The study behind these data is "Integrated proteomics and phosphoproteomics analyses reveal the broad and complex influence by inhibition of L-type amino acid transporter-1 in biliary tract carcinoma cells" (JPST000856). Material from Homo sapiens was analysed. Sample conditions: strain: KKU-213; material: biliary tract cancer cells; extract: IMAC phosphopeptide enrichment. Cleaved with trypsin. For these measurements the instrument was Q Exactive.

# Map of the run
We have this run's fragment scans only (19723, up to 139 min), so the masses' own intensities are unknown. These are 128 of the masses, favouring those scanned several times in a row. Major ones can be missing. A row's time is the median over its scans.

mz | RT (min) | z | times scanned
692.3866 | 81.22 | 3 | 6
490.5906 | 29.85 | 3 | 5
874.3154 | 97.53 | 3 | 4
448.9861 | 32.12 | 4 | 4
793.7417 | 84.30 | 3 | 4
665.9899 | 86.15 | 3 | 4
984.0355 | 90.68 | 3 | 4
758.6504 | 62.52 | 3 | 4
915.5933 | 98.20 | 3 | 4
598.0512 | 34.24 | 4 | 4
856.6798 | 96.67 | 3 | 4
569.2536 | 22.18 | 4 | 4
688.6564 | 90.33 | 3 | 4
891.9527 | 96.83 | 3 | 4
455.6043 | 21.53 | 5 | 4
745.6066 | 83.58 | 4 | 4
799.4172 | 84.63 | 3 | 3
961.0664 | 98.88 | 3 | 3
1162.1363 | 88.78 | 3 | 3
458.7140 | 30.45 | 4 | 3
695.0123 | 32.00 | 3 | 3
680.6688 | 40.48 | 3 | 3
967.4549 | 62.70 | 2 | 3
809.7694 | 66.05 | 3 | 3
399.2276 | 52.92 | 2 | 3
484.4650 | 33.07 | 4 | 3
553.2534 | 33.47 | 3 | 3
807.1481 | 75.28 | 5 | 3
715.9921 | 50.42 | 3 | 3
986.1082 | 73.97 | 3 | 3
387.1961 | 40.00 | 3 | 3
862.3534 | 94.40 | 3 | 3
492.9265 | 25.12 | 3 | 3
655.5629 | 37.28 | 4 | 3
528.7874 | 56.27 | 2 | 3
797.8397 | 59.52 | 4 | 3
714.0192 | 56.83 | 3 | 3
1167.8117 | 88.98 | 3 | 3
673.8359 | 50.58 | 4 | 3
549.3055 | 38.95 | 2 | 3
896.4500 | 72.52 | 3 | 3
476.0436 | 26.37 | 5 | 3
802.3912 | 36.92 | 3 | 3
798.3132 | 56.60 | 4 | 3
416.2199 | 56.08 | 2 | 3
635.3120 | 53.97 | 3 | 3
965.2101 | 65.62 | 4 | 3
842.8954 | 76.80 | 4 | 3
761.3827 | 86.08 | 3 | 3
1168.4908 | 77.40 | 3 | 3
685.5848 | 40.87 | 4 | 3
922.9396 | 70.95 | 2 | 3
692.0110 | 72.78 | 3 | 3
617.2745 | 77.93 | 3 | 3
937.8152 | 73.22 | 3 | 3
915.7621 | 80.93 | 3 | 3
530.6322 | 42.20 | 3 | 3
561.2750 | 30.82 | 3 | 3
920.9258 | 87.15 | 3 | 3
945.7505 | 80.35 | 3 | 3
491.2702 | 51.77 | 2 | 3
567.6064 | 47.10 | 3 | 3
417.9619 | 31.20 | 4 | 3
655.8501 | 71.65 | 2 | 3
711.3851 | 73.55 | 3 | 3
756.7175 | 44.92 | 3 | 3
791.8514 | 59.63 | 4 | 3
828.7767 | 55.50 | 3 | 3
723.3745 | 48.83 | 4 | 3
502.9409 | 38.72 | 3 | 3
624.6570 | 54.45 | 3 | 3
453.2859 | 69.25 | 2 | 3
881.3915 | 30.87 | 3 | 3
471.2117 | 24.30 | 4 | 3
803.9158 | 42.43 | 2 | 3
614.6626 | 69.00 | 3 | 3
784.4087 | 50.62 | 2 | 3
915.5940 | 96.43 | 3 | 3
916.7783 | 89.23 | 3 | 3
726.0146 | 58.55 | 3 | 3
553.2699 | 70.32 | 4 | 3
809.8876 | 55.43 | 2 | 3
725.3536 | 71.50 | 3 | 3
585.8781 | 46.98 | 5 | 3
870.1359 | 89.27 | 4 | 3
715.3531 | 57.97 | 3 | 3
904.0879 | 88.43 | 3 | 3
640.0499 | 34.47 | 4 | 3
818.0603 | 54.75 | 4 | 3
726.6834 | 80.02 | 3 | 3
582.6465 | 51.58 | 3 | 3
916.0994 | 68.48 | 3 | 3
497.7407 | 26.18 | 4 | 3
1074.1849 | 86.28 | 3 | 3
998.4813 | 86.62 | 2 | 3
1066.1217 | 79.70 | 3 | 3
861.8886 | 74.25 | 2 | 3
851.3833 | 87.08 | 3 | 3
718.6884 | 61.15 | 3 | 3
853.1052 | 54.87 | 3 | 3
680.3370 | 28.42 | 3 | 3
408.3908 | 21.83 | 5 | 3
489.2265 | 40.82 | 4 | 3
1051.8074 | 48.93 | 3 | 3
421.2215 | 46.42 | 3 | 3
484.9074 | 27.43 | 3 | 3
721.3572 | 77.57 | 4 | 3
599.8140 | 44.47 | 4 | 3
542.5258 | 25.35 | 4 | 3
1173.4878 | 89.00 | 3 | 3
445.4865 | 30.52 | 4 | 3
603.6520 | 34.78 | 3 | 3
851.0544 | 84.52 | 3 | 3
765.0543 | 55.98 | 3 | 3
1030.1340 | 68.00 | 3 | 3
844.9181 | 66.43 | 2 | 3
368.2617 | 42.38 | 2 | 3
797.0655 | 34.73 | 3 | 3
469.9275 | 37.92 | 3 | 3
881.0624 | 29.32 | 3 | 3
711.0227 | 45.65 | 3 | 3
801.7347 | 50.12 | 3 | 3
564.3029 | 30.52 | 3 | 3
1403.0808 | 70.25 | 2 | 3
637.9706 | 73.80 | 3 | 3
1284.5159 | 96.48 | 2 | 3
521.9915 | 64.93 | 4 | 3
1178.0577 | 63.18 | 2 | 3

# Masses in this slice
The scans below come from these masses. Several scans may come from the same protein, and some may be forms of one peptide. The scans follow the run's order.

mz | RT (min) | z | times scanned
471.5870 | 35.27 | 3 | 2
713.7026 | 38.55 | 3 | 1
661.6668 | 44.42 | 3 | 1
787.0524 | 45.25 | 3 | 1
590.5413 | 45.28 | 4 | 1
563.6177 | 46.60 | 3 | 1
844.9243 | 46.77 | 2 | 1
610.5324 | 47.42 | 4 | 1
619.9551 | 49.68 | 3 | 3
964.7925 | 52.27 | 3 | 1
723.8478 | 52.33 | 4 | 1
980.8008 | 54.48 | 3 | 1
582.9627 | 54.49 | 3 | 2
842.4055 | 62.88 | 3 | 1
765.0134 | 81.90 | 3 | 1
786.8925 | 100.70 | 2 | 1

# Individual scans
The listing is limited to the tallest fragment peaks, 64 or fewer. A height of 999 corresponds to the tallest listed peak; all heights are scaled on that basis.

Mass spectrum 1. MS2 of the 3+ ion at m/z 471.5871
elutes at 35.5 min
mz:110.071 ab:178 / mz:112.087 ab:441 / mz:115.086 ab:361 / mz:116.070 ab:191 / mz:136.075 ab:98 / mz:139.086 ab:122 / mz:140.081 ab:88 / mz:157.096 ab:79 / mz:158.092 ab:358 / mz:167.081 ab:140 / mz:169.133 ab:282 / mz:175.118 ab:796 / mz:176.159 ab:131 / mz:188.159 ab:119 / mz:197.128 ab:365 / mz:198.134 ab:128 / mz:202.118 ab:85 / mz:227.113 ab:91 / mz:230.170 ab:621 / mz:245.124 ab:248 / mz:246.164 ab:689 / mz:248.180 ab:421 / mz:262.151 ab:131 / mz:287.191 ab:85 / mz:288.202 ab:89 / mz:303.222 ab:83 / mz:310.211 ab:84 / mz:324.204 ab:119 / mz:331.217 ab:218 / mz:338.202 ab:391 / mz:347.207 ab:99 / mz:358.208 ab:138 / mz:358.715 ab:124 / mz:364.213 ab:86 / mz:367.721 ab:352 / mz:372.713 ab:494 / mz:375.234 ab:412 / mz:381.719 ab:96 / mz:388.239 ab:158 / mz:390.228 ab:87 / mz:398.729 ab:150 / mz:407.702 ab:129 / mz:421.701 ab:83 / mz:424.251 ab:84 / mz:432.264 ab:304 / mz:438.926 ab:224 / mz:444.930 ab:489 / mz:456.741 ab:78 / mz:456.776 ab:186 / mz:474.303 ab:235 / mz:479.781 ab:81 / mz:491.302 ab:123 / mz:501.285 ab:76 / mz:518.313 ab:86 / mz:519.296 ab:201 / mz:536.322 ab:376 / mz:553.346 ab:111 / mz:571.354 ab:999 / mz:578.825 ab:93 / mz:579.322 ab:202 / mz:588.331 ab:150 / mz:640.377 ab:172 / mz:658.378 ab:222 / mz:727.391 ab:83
Peak labels: y1+ +R (175.118), y2+ +S (262.151), y3+ +L (375.234), y4+ +V (474.303), y5+ +P (571.354), b1+ +(tmt)-T (331.217), b2+ +T (432.264), b3+ +S (519.296), b4++ +R (338.202), b5++ +S(ph) (421.701), y1-NH3+ (158.092), y2-NH3+ (245.124), y3-NH3+ (358.208), y5-H2O+ (553.346), y6-H3PO4+ (640.377), b3-H2O+ (501.285), b5-H3PO4++ (372.713), a1+ (303.222), a3+ (491.302), prec-H3PO4+++ (438.926), int PV-CO (169.133), int PV (197.128), int PVL (310.211), imm(R-NH3) (112.087), intact tag (230.170)
Peptide call: (tmt)-TTSRS(ph)PVLSR (prob. 0.99)
From: Mitogen-activated protein kinase kinase kinase kinase 4 (MAP4K4, O95819)

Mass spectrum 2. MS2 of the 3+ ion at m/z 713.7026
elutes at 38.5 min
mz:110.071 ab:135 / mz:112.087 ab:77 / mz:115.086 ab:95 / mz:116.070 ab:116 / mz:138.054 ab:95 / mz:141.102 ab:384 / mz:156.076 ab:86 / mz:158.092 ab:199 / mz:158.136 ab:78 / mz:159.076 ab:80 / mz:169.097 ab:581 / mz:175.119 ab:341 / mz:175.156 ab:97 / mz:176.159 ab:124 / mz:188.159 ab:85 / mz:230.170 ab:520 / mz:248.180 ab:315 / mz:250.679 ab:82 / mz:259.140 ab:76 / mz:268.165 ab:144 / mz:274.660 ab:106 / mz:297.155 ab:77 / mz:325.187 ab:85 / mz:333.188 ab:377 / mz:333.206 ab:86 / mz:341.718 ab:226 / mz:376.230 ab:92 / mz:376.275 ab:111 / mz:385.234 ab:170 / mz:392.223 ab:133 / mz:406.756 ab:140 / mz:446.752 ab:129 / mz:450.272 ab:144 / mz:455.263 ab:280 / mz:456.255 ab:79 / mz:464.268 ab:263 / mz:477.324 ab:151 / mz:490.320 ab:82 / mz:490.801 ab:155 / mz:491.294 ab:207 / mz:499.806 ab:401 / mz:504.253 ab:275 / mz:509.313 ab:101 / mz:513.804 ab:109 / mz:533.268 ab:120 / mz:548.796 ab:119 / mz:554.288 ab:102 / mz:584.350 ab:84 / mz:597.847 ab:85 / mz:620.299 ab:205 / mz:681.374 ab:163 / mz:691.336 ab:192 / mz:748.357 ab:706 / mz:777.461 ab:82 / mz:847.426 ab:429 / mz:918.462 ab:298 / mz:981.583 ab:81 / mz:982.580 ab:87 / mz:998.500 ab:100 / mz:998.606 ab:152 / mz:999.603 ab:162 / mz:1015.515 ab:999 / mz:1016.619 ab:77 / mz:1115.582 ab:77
Peak labels: y1+ +R (175.119), y3+ +GT (333.188), y5+ +AE (533.268), y6+ +S (620.299), y7+ +A (691.336), y8+ +G (748.357), y9+ +V (847.426), y10+ +A (918.462), y11+ +P (1015.515), y1-NH3+ (158.092), y2-NH3+ (259.140), y12-H2O++ (548.796), b4-H3PO4++ (341.718), b5-H3PO4++ (385.234), b7-H3PO4++ (464.268), b7-H2O++ (504.253), b8-H3PO4++ (513.804), b10-H3PO4++ (597.847), int PA-CO (141.102), int SA (159.076), int PA (169.097), int VPA (268.165), int PAVG (325.187), imm(R-NH3) (112.087), intact tag (230.170)
Peptide call: (tmt)-RRAS(ph)SASVPAVGASAEGTR (prob. 0.85); else (tmt)-RRASS(ph)ASVPAVGASAEGTR (prob. 0.15)
Too few site-determining ions to place the modification firmly.
From: Pantothenate kinase 2, mitochondrial (PANK2, Q9BZ23)

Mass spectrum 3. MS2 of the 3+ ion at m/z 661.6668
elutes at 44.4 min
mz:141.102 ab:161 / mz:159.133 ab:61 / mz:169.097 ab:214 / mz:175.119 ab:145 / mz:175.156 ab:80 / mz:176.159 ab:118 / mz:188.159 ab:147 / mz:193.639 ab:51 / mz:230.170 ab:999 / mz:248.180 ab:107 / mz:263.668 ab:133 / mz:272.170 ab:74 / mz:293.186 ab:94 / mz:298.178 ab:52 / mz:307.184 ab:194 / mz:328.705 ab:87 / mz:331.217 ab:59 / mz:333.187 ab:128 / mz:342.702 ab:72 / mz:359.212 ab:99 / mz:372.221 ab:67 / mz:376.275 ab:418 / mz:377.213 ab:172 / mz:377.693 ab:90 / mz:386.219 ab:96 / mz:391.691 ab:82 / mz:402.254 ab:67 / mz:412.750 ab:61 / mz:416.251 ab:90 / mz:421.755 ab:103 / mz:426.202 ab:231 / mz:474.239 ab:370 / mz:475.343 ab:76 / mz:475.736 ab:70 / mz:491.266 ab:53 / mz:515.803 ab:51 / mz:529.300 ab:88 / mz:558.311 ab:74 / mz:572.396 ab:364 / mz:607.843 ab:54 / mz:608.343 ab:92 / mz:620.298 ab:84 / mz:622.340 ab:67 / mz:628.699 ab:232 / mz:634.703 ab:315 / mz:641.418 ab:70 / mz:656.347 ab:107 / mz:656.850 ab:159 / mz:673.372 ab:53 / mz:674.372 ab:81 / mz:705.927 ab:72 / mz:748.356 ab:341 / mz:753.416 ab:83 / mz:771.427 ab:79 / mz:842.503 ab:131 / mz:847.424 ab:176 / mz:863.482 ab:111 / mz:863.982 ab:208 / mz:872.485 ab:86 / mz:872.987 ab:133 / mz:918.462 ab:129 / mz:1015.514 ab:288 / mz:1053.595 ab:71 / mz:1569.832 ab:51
Compared with scan 2, this peptide measures about 156.11 Da lighter. The peaks in common include scan 2's y1+, y3+, y6+, y8+, y9+, y10+ and y11+.
Peak labels: y1+ +R (175.119), y3+ +GT (333.187), y6+ +SAE (620.298), y8+ +GA (748.356), y9+ +V (847.424), y10+ +A (918.462), y11+ +P (1015.514), b1++ +(tmt)-R (193.639), b5++ (391.691), b3-H3PO4++ (263.668), b4-H3PO4++ (307.184), b5-H3PO4++ (342.702), b6-H3PO4+ (771.427), b6-H3PO4++ (386.219), b6-H2O++ (426.202), b7-H2O++ (475.736), intact tag (230.170)
Peptide call: (tmt)-RAS(ph)SASVPAVGASAEGTR (prob. 0.90); else (tmt)-RASS(ph)ASVPAVGASAEGTR (prob. 0.05)
Too few site-determining ions to place the modification firmly.
From: Pantothenate kinase 2, mitochondrial (PANK2, Q9BZ23)

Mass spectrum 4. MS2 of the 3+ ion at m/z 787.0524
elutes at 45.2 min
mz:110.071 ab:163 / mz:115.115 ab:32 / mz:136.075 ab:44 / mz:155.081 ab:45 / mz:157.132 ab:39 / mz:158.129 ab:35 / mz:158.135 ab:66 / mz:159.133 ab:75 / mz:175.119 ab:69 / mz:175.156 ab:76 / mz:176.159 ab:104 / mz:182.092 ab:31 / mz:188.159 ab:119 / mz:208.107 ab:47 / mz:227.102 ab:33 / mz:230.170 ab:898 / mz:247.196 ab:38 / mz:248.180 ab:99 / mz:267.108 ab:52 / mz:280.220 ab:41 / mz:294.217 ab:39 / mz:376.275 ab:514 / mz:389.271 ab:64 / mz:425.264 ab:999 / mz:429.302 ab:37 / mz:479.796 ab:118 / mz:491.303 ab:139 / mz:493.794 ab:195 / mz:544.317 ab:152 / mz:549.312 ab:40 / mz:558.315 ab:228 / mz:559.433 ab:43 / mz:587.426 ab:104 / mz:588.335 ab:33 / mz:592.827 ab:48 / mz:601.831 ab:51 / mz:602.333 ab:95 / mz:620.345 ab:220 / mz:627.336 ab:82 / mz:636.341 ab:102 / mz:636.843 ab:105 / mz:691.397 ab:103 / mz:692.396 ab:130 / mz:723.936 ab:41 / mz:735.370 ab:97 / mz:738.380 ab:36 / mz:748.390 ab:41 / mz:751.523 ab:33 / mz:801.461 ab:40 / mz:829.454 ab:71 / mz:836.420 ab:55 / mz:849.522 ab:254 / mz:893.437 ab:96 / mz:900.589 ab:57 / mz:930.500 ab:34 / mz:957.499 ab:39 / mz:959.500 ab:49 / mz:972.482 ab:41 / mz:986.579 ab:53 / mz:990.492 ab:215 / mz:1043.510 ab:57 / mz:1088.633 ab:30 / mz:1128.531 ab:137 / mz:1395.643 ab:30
Peak labels: y1+ +K(tmt) (376.275), y2+ +D (491.303), y3+ +E (620.345), y4+ +D (735.370), y5+ +T (836.420), y6+ +G (893.437), y7+ +P (990.492), b1+ +(tmt)-K(tmt) (587.426), b1++ (294.217), b3+ +FD (849.522), b3++ (425.264), b4+ +H (986.579), b4++ (493.794), b5++ +E (558.315), b6++ +S (601.831), y3-H2O+ (602.333), y7-H2O+ (972.482), b5-H2O++ (549.312), b6-H2O++ (592.827), b7-H3PO4++ (636.341), a1+ (559.433), int PG (155.081), int HE (267.108), imm(H) (110.071), intact tag (230.170), b7-H3PO4++ iso1 (636.843)
Peptide call: (tmt)-K(tmt)FDHESS(ph)PGTDEDK(tmt) (prob. 0.85); else (tmt)-K(tmt)FDHES(ph)SPGTDEDK(tmt) (prob. 0.15)
Too few site-determining ions to place the modification firmly.
From: Peptidyl-prolyl cis-trans isomerase G (PPIG, Q13427)

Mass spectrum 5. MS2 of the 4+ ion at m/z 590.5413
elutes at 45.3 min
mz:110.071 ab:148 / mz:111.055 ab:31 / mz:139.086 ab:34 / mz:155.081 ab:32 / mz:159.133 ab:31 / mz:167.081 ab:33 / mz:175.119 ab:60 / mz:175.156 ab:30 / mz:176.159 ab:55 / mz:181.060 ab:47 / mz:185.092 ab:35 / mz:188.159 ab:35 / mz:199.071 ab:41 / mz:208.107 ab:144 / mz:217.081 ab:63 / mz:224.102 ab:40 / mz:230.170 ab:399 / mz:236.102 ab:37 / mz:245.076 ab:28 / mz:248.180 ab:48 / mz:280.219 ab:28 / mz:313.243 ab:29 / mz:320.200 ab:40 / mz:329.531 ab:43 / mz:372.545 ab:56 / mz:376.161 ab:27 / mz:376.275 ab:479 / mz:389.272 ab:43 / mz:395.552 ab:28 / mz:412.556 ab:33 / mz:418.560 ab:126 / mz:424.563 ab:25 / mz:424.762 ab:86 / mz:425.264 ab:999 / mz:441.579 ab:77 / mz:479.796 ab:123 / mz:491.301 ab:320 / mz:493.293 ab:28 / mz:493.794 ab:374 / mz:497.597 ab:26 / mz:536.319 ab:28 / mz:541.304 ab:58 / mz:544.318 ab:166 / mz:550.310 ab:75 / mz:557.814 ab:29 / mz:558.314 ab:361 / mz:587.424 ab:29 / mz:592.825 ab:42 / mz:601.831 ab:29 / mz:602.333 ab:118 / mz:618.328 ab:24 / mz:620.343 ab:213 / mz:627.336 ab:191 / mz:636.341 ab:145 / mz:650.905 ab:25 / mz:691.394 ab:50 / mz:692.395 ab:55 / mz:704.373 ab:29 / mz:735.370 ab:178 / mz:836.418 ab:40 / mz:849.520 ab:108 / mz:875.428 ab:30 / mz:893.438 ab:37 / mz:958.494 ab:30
Same neutral mass as scan 4, in a different charge state and at about the same time. Shared peaks include that scan's b5++, b6++, y1+, y2+, y3+, y4+, y5+ and y6+.
Peak labels: y1+ +K(tmt) (376.275), y2+ +D (491.301), y3+ +E (620.343), y4+ +D (735.370), y5+ +T (836.418), y6+ +G (893.438), b1+ +(tmt)-K(tmt) (587.424), b3+ +FD (849.520), b3++ (425.264), b4++ +H (493.794), b4+++ (329.531), b5++ +E (558.314), b5+++ (372.545), b6++ +S (601.831), y3-H2O+ (602.333), y6-H2O+ (875.428), b6-H2O++ (592.825), b7-H3PO4++ (636.341), int PG (155.081), int ES-H2O (199.071), int ES (217.081), int DE (245.076), imm(H) (110.071), intact tag (230.170)
Peptide call: (tmt)-K(tmt)FDHESS(ph)PGTDEDK(tmt) (prob. 0.70); else (tmt)-K(tmt)FDHES(ph)SPGTDEDK(tmt) (prob. 0.25)
Too few site-determining ions to place the modification firmly.
From: Peptidyl-prolyl cis-trans isomerase G (PPIG, Q13427)

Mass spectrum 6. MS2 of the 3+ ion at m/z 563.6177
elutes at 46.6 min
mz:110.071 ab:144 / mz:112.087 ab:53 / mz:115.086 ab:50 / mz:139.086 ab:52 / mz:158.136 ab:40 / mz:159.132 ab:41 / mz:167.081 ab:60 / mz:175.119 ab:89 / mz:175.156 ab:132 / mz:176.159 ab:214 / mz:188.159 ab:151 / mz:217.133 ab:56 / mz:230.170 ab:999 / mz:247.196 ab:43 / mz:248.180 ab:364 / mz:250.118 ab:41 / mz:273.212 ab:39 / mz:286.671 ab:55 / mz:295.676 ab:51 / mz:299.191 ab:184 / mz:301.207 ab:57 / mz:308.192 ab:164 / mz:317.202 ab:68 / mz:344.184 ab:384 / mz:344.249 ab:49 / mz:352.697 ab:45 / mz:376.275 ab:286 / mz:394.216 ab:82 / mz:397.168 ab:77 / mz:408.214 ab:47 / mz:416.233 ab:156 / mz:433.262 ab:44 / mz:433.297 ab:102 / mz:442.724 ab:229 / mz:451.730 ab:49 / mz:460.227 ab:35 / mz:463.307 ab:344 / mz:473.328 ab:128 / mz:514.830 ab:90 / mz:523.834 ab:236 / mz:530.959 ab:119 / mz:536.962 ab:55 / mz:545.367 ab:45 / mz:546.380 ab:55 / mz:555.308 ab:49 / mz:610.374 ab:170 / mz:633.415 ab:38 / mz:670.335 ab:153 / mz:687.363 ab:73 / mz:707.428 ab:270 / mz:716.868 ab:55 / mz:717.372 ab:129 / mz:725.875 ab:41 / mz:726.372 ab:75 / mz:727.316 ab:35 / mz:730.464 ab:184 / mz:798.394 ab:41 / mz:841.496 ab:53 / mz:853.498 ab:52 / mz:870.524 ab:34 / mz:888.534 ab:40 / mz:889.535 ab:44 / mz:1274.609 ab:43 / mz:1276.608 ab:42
Peak labels: y1+ +K(tmt) (376.275), y2+ +S (463.307), y3+ +F (610.374), y4+ +P (707.428), b1+ +(tmt)-A (301.207), b2+ +D (416.233), b3++ +R (286.671), b4+ +D (687.363), b4++ (344.184), b5++ +Q (408.214), b3-NH3+ (555.308), b4-NH3+ (670.335), b5-NH3+ (798.394), b6-H3PO4++ (442.724), a1+ (273.212), prec-H3PO4+++ (530.959), imm(R-NH3) (112.087), intact tag (230.170)
Peptide call: (tmt)-ADRDQS(ph)PFSK(tmt) (prob. 0.99)
From: Peptidyl-prolyl cis-trans isomerase G (PPIG, Q13427)

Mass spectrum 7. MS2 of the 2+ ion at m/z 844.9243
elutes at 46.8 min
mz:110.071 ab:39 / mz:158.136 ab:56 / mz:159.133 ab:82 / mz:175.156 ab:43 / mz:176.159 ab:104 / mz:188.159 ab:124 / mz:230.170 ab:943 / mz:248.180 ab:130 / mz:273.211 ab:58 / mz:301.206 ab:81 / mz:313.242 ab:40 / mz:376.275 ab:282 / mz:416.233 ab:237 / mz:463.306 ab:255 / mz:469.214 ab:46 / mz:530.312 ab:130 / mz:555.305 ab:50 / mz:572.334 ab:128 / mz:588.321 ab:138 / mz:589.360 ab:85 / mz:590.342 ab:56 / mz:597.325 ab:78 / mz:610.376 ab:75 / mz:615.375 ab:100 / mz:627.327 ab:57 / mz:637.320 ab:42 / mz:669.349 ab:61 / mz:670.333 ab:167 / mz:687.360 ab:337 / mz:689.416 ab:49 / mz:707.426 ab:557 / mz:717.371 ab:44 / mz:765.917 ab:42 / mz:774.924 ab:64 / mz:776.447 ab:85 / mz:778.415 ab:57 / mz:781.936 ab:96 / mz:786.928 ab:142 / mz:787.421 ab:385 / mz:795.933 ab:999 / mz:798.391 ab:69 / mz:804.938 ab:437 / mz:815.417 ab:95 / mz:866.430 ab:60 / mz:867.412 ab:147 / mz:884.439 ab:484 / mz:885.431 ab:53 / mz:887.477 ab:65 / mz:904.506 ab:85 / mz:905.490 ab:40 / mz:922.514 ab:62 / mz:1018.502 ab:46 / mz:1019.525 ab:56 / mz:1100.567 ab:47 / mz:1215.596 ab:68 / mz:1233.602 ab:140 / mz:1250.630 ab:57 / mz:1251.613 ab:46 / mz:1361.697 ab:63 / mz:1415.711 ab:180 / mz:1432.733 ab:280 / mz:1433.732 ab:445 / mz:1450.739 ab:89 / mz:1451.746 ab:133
Same neutral mass as scan 6, in a different charge state and at about the same time. Recurring here: that scan's b1+, b2+, b4+, y1+, y2+, y3+ and y4+.
Peak labels: y1+ +K(tmt) (376.275), y2+ +S (463.306), y3+ +F (610.376), y4+ +P (707.426), b1+ +(tmt)-A (301.206), b2+ +D (416.233), b3+ +R (572.334), b4+ +D (687.360), b5+ +Q (815.417), y4-H2O+ (689.416), y5-H3PO4+ (776.447), y6-H3PO4+ (904.506), y7-H3PO4+ (1019.525), y8-H3PO4++ (588.321), b3-NH3+ (555.305), b4-H2O+ (669.349), b4-NH3+ (670.333), b5-NH3+ (798.391), b6-H3PO4+ (884.439), b9-H3PO4+ (1215.596), a1+ (273.211), a5+ (787.421), prec-H3PO4++ (795.933), intact tag (230.170)
Peptide call: (tmt)-ADRDQS(ph)PFSK(tmt) (prob. 0.99)
From: Peptidyl-prolyl cis-trans isomerase G (PPIG, Q13427)

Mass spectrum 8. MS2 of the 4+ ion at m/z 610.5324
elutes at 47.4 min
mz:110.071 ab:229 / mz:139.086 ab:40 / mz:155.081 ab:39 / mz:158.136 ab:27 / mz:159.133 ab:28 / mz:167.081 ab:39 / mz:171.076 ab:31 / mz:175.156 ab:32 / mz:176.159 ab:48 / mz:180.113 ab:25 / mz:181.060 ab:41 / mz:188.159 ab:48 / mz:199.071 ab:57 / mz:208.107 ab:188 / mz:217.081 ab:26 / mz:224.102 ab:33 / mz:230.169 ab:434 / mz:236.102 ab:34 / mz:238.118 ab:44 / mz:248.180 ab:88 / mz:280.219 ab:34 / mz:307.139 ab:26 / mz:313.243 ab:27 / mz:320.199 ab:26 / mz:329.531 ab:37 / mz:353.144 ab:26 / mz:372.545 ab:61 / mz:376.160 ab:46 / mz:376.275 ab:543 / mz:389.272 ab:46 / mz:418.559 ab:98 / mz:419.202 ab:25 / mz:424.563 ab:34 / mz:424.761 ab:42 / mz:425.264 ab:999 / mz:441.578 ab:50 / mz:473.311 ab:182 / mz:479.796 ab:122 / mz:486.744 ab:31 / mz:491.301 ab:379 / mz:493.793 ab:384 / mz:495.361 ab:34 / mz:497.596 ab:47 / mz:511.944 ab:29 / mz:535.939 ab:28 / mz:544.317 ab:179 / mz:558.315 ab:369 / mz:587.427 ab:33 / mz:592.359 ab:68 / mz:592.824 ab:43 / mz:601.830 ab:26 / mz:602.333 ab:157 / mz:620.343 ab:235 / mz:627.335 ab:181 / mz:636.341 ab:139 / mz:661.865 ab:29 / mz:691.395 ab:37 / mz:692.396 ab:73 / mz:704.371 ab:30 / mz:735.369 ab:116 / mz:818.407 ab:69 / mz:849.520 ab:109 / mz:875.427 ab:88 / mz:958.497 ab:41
Relative to scan 4, this peptide measures about 79.97 Da heavier. Recurring here: scan 4's b3++, b4++, b5++, b6++, y1+, y2+, y3+ and y4+.
Peak labels: y1+ +K(tmt) (376.275), y2+ +D (491.301), y3+ +E (620.343), y4+ +D (735.369), b1+ +(tmt)-K(tmt) (587.427), b3+ +FD (849.520), b3++ (425.264), b4++ +H (493.793), b4+++ (329.531), b5++ +E (558.315), b5+++ (372.545), b6++ +S (601.830), y3-H2O+ (602.333), y5-H3PO4+ (818.407), y6-H3PO4+ (875.427), y7-H3PO4++ (486.744), b6-H2O++ (592.824), b7-H3PO4++ (636.341), int PG (155.081), int ES-H2O (199.071), int ES (217.081), imm(H) (110.071), intact tag (230.169)
Peptide call: (tmt)-K(tmt)FDHESS(ph)PGT(ph)DEDK(tmt) (prob. 0.75); else (tmt)-K(tmt)FDHES(ph)SPGT(ph)DEDK(tmt) (prob. 0.25)
Too few site-determining ions to place the modification firmly.
From: Peptidyl-prolyl cis-trans isomerase G (PPIG, Q13427)

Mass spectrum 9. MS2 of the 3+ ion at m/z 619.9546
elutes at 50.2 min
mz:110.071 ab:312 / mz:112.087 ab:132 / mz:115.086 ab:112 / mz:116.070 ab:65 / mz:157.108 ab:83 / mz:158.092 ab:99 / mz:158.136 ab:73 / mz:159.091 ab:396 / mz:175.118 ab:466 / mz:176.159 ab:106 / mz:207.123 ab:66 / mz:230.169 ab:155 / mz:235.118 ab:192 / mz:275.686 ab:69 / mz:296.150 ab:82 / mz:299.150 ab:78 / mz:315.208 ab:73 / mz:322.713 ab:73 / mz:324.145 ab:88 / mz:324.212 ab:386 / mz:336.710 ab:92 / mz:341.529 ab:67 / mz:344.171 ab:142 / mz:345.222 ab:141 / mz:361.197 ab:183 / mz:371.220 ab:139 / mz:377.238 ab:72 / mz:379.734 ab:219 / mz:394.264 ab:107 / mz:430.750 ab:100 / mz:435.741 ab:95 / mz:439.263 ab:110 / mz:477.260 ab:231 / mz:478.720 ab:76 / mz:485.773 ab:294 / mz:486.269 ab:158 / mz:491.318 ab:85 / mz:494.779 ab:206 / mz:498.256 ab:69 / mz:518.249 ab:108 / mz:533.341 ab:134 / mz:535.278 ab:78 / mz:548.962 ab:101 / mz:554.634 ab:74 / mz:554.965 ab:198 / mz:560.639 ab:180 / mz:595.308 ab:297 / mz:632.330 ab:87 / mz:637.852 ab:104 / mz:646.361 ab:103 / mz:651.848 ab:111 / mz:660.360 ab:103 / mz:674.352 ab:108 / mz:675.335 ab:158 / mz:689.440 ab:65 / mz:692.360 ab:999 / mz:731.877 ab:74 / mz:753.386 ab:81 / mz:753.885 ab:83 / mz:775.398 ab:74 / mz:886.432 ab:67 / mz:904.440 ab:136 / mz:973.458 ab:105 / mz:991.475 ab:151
Peak labels: y1+ +R (175.118), y2+ +W (361.197), y3+ +H (498.256), y4+ +P (595.308), y5+ +P (692.360), b1+ +(tmt)-F (377.238), b2+ +R (533.341), b3+ +R (689.440), b3++ (345.222), y1-H2O+ (157.108), y1-NH3+ (158.092), y2-NH3+ (344.171), y5-NH3+ (675.335), y6-H3PO4+ (775.398), y7-H3PO4+ (904.440), b3-NH3++ (336.710), b4-H3PO4++ (379.734), int PH-CO (207.123), int PH (235.118), int HW-CO (296.150), int HW (324.145), int PPHW (518.249), imm(H) (110.071), imm(R-NH3) (112.087), imm(W) (159.091), intact tag (230.169)
Peptide call: (tmt)-FRRS(ph)ET(ph)PPHWR (prob. 0.99)
From: Peptidyl-prolyl cis-trans isomerase G (PPIG, Q13427)

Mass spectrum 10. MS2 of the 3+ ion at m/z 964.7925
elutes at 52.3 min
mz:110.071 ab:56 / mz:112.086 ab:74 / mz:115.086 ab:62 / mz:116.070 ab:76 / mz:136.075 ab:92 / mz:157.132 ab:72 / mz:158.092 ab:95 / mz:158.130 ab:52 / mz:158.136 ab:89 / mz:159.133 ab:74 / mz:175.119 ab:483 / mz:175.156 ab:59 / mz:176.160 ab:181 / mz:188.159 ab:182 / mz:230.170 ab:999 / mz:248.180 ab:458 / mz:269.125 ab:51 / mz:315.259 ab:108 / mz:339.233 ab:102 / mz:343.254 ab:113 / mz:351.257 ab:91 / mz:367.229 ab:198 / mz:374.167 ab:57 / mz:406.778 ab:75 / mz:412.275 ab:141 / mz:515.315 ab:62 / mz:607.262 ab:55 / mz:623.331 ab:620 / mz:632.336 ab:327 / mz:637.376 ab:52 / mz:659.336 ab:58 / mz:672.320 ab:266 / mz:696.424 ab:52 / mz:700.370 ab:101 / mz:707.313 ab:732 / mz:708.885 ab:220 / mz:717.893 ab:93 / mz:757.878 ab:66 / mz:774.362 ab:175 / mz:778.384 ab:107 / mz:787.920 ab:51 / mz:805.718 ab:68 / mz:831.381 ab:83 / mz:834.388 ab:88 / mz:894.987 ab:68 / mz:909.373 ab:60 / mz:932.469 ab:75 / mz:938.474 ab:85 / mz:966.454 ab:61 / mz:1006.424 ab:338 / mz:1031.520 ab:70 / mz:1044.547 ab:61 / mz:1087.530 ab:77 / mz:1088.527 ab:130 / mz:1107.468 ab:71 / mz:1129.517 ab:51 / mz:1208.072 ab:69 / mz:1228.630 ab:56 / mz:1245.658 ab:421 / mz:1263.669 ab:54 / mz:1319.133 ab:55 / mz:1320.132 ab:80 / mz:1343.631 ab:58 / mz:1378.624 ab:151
Peak labels: y1+ +R (175.119), y6+ (707.313), y8+ +SD (909.373), y9+ +P (1006.424), y10+ +T (1107.468), y13+ +GTL (1378.624), b8++ (757.878), y1-NH3+ (158.092), b3-H3PO4++ (406.778), b8-H3PO4++ (708.885), b10-H3PO4++ (787.920), b12-H3PO4++ (894.987), b15-H3PO4++ (1044.547), imm(R-NH3) (112.086), intact tag (230.170)
Peptide call: (tmt)-K(tmt)RS(ph)SEC(cam)LDGTLTPSDGQSMER (prob. 0.80); else (tmt)-K(tmt)RSS(ph)EC(cam)LDGTLTPSDGQSMER (prob. 0.10)
Too few site-determining ions to place the modification firmly.
From: Vacuolar fusion protein MON1 homolog A (MON1A, Q86VX9)

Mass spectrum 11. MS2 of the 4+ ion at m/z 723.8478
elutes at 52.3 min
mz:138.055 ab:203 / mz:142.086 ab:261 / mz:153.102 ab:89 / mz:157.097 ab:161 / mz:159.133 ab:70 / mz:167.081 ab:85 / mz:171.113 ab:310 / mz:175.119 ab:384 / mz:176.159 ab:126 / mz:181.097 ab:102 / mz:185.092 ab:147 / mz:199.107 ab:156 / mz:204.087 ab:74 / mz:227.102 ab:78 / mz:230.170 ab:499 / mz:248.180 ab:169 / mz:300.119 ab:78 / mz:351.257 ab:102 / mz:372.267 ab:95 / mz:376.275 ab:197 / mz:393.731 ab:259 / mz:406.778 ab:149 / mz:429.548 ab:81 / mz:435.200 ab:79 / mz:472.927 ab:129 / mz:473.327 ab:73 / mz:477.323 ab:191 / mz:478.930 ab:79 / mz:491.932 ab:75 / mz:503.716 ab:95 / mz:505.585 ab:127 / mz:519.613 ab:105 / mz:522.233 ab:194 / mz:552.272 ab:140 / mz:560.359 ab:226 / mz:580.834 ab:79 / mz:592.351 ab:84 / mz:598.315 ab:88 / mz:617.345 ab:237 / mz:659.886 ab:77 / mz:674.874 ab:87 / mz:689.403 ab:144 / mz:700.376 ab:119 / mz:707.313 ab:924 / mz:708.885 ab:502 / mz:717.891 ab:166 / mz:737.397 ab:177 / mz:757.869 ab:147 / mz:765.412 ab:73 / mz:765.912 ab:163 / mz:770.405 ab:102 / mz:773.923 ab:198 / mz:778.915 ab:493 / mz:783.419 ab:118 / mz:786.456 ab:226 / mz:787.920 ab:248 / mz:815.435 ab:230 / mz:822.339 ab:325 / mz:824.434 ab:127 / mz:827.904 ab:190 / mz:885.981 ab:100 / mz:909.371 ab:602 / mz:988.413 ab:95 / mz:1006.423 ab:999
Peak labels: y1+ +R (175.119), y3+ +ME (435.200), y4+ +S (522.233), y6+ +GQ (707.313), y7+ +D (822.339), y8+ +S (909.371), y9+ +P (1006.423), y9++ (503.716), b2++ +(tmt)-K(tmt)R (372.267), b6+++ (429.548), b8++ +LD (757.869), b8+++ (505.585), y9-H2O+ (988.413), b3-H3PO4++ (406.778), b8-H3PO4++ (708.885), b9-H3PO4++ (737.397), b10-H3PO4++ (787.920), b10-H2O++ (827.904), int PS-CO (157.097), int PS-H2O (167.081), int TP-CO (171.113), int TP-H2O (181.097), int PS (185.092), int TP (199.107), int PSD (300.119), intact tag (230.170)
Peptide call: (tmt)-K(tmt)RS(ph)SEC(cam)LDGTLTPSDGQSMER (prob. 0.80); else (tmt)-K(tmt)RSS(ph)EC(cam)LDGTLTPSDGQSMER (prob. 0.15)
Too few site-determining ions to place the modification firmly.
From: Vacuolar fusion protein MON1 homolog A (MON1A, Q86VX9)

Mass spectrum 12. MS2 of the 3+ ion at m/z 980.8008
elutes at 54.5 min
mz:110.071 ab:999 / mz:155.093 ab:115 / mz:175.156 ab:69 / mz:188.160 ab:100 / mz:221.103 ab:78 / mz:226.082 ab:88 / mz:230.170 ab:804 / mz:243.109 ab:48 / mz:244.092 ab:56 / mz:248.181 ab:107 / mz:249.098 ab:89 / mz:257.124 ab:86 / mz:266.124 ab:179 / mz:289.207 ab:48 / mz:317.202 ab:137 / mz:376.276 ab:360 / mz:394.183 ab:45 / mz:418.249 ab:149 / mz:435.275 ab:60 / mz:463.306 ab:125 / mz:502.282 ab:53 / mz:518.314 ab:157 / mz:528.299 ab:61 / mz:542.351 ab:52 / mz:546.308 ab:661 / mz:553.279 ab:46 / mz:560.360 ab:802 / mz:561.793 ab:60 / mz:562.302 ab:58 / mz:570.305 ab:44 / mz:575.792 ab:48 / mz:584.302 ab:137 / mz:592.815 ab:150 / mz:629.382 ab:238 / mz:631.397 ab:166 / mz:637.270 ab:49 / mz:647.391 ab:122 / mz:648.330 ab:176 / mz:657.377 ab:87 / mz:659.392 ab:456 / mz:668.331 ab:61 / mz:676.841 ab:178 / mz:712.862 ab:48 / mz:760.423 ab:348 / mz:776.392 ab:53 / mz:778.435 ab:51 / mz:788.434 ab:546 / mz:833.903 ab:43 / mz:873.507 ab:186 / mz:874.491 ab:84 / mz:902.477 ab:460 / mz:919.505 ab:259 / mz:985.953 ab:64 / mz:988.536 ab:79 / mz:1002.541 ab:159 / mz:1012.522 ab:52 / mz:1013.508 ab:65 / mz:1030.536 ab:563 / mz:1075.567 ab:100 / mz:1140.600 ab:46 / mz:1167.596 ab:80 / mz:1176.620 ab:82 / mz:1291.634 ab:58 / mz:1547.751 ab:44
Peak labels: y1+ +K(tmt) (376.276), y2+ +S (463.306), y3+ +P (560.360), b1+ +(tmt)-S (317.202), b2+ +T (418.249), b3+ +Q (546.308), b4+ +I (659.392), b5+ +E (788.434), b6+ +N (902.477), b7+ +Q (1030.536), b8+ +H (1167.596), b8++ (584.302), b9++ +Q (648.330), b10++ +G (676.841), b12++ +AQ (776.392), b13++ +D (833.903), y3-H2O+ (542.351), y4-H3PO4+ (629.382), y5-H3PO4+ (760.423), y6-H3PO4+ (873.507), y7-H3PO4+ (988.536), y8-H3PO4+ (1075.567), y9-H3PO4+ (1176.620), y10-H3PO4+ (1291.634), y13-H3PO4+ (1547.751), b3-H2O+ (528.299), b7-H2O+ (1012.522), b7-NH3+ (1013.508), b8-NH3++ (575.792), b10-NH3++ (668.331), a1+ (289.207), a3+ (518.314), a4+ (631.397), a7+ (1002.541), int EN-H2O (226.082), int NQ (243.109), int EN (244.092), int QGA (257.124), int QH (266.124), int QHQ (394.183), imm(H) (110.071), intact tag (230.170)
Peptide call: (tmt)-STQIENQHQGAQDTSDLMS(ph)PSK(tmt) (prob. 0.98)
From: Integrator complex subunit 10 (INTS10, Q9NVR2)

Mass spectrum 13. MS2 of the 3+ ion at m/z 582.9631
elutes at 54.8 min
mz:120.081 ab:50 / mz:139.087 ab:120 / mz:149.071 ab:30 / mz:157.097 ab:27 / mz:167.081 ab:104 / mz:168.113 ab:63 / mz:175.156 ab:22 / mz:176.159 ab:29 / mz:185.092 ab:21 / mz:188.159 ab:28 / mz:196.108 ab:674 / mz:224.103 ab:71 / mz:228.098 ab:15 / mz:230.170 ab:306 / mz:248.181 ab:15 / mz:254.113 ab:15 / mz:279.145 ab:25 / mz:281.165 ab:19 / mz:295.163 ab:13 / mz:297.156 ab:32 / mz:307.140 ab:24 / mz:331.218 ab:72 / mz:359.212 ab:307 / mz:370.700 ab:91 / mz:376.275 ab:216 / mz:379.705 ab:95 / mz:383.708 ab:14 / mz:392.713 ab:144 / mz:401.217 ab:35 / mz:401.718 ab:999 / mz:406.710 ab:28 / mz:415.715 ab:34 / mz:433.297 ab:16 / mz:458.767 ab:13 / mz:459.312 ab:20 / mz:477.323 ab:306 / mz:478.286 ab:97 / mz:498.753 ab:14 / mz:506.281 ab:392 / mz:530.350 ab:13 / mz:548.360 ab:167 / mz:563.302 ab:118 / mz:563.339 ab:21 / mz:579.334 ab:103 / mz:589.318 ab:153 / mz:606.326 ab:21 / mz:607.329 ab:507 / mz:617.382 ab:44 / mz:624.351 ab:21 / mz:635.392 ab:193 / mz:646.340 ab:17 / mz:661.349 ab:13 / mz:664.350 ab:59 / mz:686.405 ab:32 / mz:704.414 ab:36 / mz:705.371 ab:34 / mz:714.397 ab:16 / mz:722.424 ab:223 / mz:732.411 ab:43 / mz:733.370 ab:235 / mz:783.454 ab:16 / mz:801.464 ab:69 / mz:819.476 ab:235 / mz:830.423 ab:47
Peak labels: y1+ +K(tmt) (376.275), y2+ +T (477.323), y3+ +A (548.360), y4+ +S (635.392), y5+ +S (722.424), y6+ +P (819.476), y7++ +P (458.767), b1+ +(tmt)-E (359.212), b2+ +F (506.281), b3+ +T (607.329), b4+ +G (664.350), y2-H2O+ (459.312), y3-H2O+ (530.350), y4-H2O+ (617.382), y5-H2O+ (704.414), y6-H2O+ (801.464), b3-H2O+ (589.318), b4-H2O+ (646.340), b5-H3PO4+ (733.370), b6-H3PO4+ (830.423), a1+ (331.218), a2+ (478.286), a3+ (579.334), int PS-CO (157.097), int PS-H2O (167.081), int PS (185.092), imm(F) (120.081), intact tag (230.170)
Peptide call: (tmt)-EFTGS(ph)PPSSATK(tmt) (prob. 0.99)
From: TBC1 domain family member 5 (TBC1D5, Q92609)

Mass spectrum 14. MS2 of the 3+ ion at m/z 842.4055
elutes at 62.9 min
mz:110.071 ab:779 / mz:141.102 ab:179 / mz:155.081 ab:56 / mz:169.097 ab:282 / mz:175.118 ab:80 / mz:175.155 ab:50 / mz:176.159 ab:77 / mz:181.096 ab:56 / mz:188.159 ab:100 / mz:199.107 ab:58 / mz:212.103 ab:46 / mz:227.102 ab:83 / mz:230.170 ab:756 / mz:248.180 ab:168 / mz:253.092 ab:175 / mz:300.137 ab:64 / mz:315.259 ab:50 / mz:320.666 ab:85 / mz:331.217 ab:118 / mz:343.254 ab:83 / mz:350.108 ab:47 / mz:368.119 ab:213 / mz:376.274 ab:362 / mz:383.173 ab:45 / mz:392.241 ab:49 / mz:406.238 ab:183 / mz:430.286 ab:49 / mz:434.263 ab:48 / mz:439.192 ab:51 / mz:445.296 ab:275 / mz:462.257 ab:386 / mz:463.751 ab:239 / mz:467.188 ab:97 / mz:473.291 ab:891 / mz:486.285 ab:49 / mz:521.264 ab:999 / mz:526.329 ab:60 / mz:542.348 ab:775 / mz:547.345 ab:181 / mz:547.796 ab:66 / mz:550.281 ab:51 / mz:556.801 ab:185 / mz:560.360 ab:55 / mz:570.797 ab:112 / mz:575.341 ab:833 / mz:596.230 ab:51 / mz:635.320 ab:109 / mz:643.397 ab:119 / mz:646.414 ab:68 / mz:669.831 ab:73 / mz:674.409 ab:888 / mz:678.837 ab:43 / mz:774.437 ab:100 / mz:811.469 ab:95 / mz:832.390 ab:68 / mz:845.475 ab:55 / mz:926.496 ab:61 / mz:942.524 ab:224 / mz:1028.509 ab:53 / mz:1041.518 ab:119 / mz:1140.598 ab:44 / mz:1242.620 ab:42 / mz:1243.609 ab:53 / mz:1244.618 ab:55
Peak labels: y1+ +K(tmt) (376.274), y3++ +PS(ph) (320.666), b1+ +(tmt)-T (331.217), b2+ +M (462.257), b3+ +I (575.341), b4+ +V (674.409), b5+ +H (811.469), b5++ (406.238), b6+ +D (926.496), b6++ (463.751), b7+ +D (1041.518), b7++ (521.264), b8+ +V (1140.598), b8++ (570.797), b9++ +E (635.320), b10++ +S (678.837), y2-H3PO4+ (445.296), y3-H3PO4+ (542.348), y4-H3PO4+ (643.397), y5-H3PO4+ (774.437), y6-H3PO4+ (845.475), y7-H3PO4+ (942.524), b10-H2O++ (669.831), a2+ (434.263), a3+ (547.345), a4+ (646.414), int PA-CO (141.102), int PA (169.097), int TP-H2O (181.096), int TP (199.107), int EP (227.102), int HD (253.092), int PAM (300.137), int HDD (368.119), int VHDD (467.188), imm(H) (110.071), intact tag (230.170)
Peptide call: (tmt)-TMIVHDDVESEPAMTPS(ph)K(tmt) (prob. 0.95)
From: Mitogen-activated protein kinase kinase kinase kinase 4 (MAP4K4, O95819)

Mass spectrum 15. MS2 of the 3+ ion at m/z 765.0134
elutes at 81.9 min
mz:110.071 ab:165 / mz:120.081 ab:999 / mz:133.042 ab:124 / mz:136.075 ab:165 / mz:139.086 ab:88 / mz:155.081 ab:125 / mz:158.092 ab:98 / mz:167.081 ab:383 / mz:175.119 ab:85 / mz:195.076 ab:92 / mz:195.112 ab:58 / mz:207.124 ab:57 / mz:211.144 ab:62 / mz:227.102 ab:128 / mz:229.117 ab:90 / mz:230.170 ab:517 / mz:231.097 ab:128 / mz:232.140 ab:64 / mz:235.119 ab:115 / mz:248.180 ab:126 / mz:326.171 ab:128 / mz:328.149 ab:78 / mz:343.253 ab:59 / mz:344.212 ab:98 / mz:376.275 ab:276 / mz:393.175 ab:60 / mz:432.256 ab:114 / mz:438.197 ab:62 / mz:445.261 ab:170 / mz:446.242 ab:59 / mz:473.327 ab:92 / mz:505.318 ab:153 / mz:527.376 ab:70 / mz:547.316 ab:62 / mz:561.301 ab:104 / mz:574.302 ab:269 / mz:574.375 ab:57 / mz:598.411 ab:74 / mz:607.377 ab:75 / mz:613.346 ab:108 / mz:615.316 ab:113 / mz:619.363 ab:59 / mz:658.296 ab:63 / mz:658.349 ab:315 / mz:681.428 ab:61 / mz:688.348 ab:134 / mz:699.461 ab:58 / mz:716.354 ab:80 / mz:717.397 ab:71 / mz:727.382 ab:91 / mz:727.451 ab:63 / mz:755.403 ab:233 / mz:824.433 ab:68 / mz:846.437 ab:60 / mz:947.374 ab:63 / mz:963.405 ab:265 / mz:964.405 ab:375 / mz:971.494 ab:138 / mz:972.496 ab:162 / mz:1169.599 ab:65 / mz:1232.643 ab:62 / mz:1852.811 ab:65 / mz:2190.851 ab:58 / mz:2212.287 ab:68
Peak labels: none
Peptide call: unidentified

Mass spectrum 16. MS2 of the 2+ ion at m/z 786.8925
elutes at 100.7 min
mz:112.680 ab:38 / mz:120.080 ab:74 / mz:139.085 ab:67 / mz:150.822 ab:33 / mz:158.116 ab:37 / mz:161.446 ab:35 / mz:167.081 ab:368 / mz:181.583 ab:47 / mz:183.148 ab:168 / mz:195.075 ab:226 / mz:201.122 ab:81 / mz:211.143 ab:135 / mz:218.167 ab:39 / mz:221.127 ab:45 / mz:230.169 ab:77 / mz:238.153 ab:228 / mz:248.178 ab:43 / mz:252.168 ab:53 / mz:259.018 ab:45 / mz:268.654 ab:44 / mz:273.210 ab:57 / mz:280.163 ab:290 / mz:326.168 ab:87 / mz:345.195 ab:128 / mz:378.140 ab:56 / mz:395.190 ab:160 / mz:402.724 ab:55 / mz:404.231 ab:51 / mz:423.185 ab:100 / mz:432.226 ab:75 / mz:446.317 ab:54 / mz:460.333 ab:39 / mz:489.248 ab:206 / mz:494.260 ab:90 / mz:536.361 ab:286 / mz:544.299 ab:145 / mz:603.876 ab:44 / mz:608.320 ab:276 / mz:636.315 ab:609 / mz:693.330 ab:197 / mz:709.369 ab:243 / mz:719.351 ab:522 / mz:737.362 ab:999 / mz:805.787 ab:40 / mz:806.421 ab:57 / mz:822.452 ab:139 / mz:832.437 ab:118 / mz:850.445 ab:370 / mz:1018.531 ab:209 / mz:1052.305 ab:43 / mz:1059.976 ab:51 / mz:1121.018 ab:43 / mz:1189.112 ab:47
Peak labels: b1+ +(tmt)-D (345.195), b2+ +S (432.226), b3+ +G (489.248), b4+ +F (636.315), b5+ +T (737.362), b6+ +I (850.445), b5-H2O+ (719.351), b6-H2O+ (832.437), b8-H3PO4+ (1018.531), a2+ (404.231), a4+ (608.320), a5+ (709.369), a6+ (822.452), int PL-CO (183.148), int PL (211.143), int PLD (326.168), int S(ph)PL (378.140), imm(F) (120.080), intact tag (230.169)
Peptide call: (tmt)-DSGFTIVS(ph)PLDI (prob. 0.99)
From: TBC1 domain family member 5 (TBC1D5, Q92609)

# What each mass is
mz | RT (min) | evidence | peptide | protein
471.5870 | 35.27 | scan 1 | (tmt)-TTSRS(ph)PVLSR | MAP4K4
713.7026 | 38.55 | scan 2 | (tmt)-RRAS(ph)SASVPAVGASAEGTR (site uncertain) | PANK2
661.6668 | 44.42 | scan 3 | (tmt)-RAS(ph)SASVPAVGASAEGTR (site uncertain) | PANK2
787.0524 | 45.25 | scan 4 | (tmt)-K(tmt)FDHESS(ph)PGTDEDK(tmt) (site uncertain) | PPIG
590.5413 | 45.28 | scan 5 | (tmt)-K(tmt)FDHESS(ph)PGTDEDK(tmt) (site uncertain) | PPIG
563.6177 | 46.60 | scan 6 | (tmt)-ADRDQS(ph)PFSK(tmt) | PPIG
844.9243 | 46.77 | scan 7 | (tmt)-ADRDQS(ph)PFSK(tmt) | PPIG
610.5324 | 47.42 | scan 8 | (tmt)-K(tmt)FDHESS(ph)PGT(ph)DEDK(tmt) (site uncertain) | PPIG
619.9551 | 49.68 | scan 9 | (tmt)-FRRS(ph)ET(ph)PPHWR | PPIG
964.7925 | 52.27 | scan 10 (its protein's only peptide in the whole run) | (tmt)-K(tmt)RS(ph)SEC(cam)LDGTLTPSDGQSMER (site uncertain) | MON1A (rests on one peptide)
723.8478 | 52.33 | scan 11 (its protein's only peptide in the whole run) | (tmt)-K(tmt)RS(ph)SEC(cam)LDGTLTPSDGQSMER (site uncertain) | MON1A (rests on one peptide)
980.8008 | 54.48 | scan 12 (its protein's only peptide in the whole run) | (tmt)-STQIENQHQGAQDTSDLMS(ph)PSK(tmt) | INTS10 (rests on one peptide)
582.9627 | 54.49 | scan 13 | (tmt)-EFTGS(ph)PPSSATK(tmt) | TBC1D5
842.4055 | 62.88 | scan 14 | (tmt)-TMIVHDDVESEPAMTPS(ph)K(tmt) | MAP4K4
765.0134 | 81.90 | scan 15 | unlabelled | -
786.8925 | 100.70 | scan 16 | (tmt)-DSGFTIVS(ph)PLDI | TBC1D5

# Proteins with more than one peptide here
- Scans 1 and 14: 2 peptides of Mitogen-activated protein kinase kinase kinase kinase 4 (MAP4K4, O95819). These scans cover residues 627-636 and 814-831 of its 1239 residues.
- Scans 2 and 3: 2 peptides of Pantothenate kinase 2, mitochondrial (PANK2, Q9BZ23). These scans cover residues 165-183 of its 570 residues.
- Scans 4, 5, 6, 7, 8 and 9: 3 peptides of Peptidyl-prolyl cis-trans isomerase G (PPIG, Q13427). These scans cover residues 353-363, 682-691 and 739-752 of its 754 residues.
- Scans 13 and 16: 2 peptides of TBC1 domain family member 5 (TBC1D5, Q92609). These scans cover residues 550-561 and 784-795 of its 795 residues.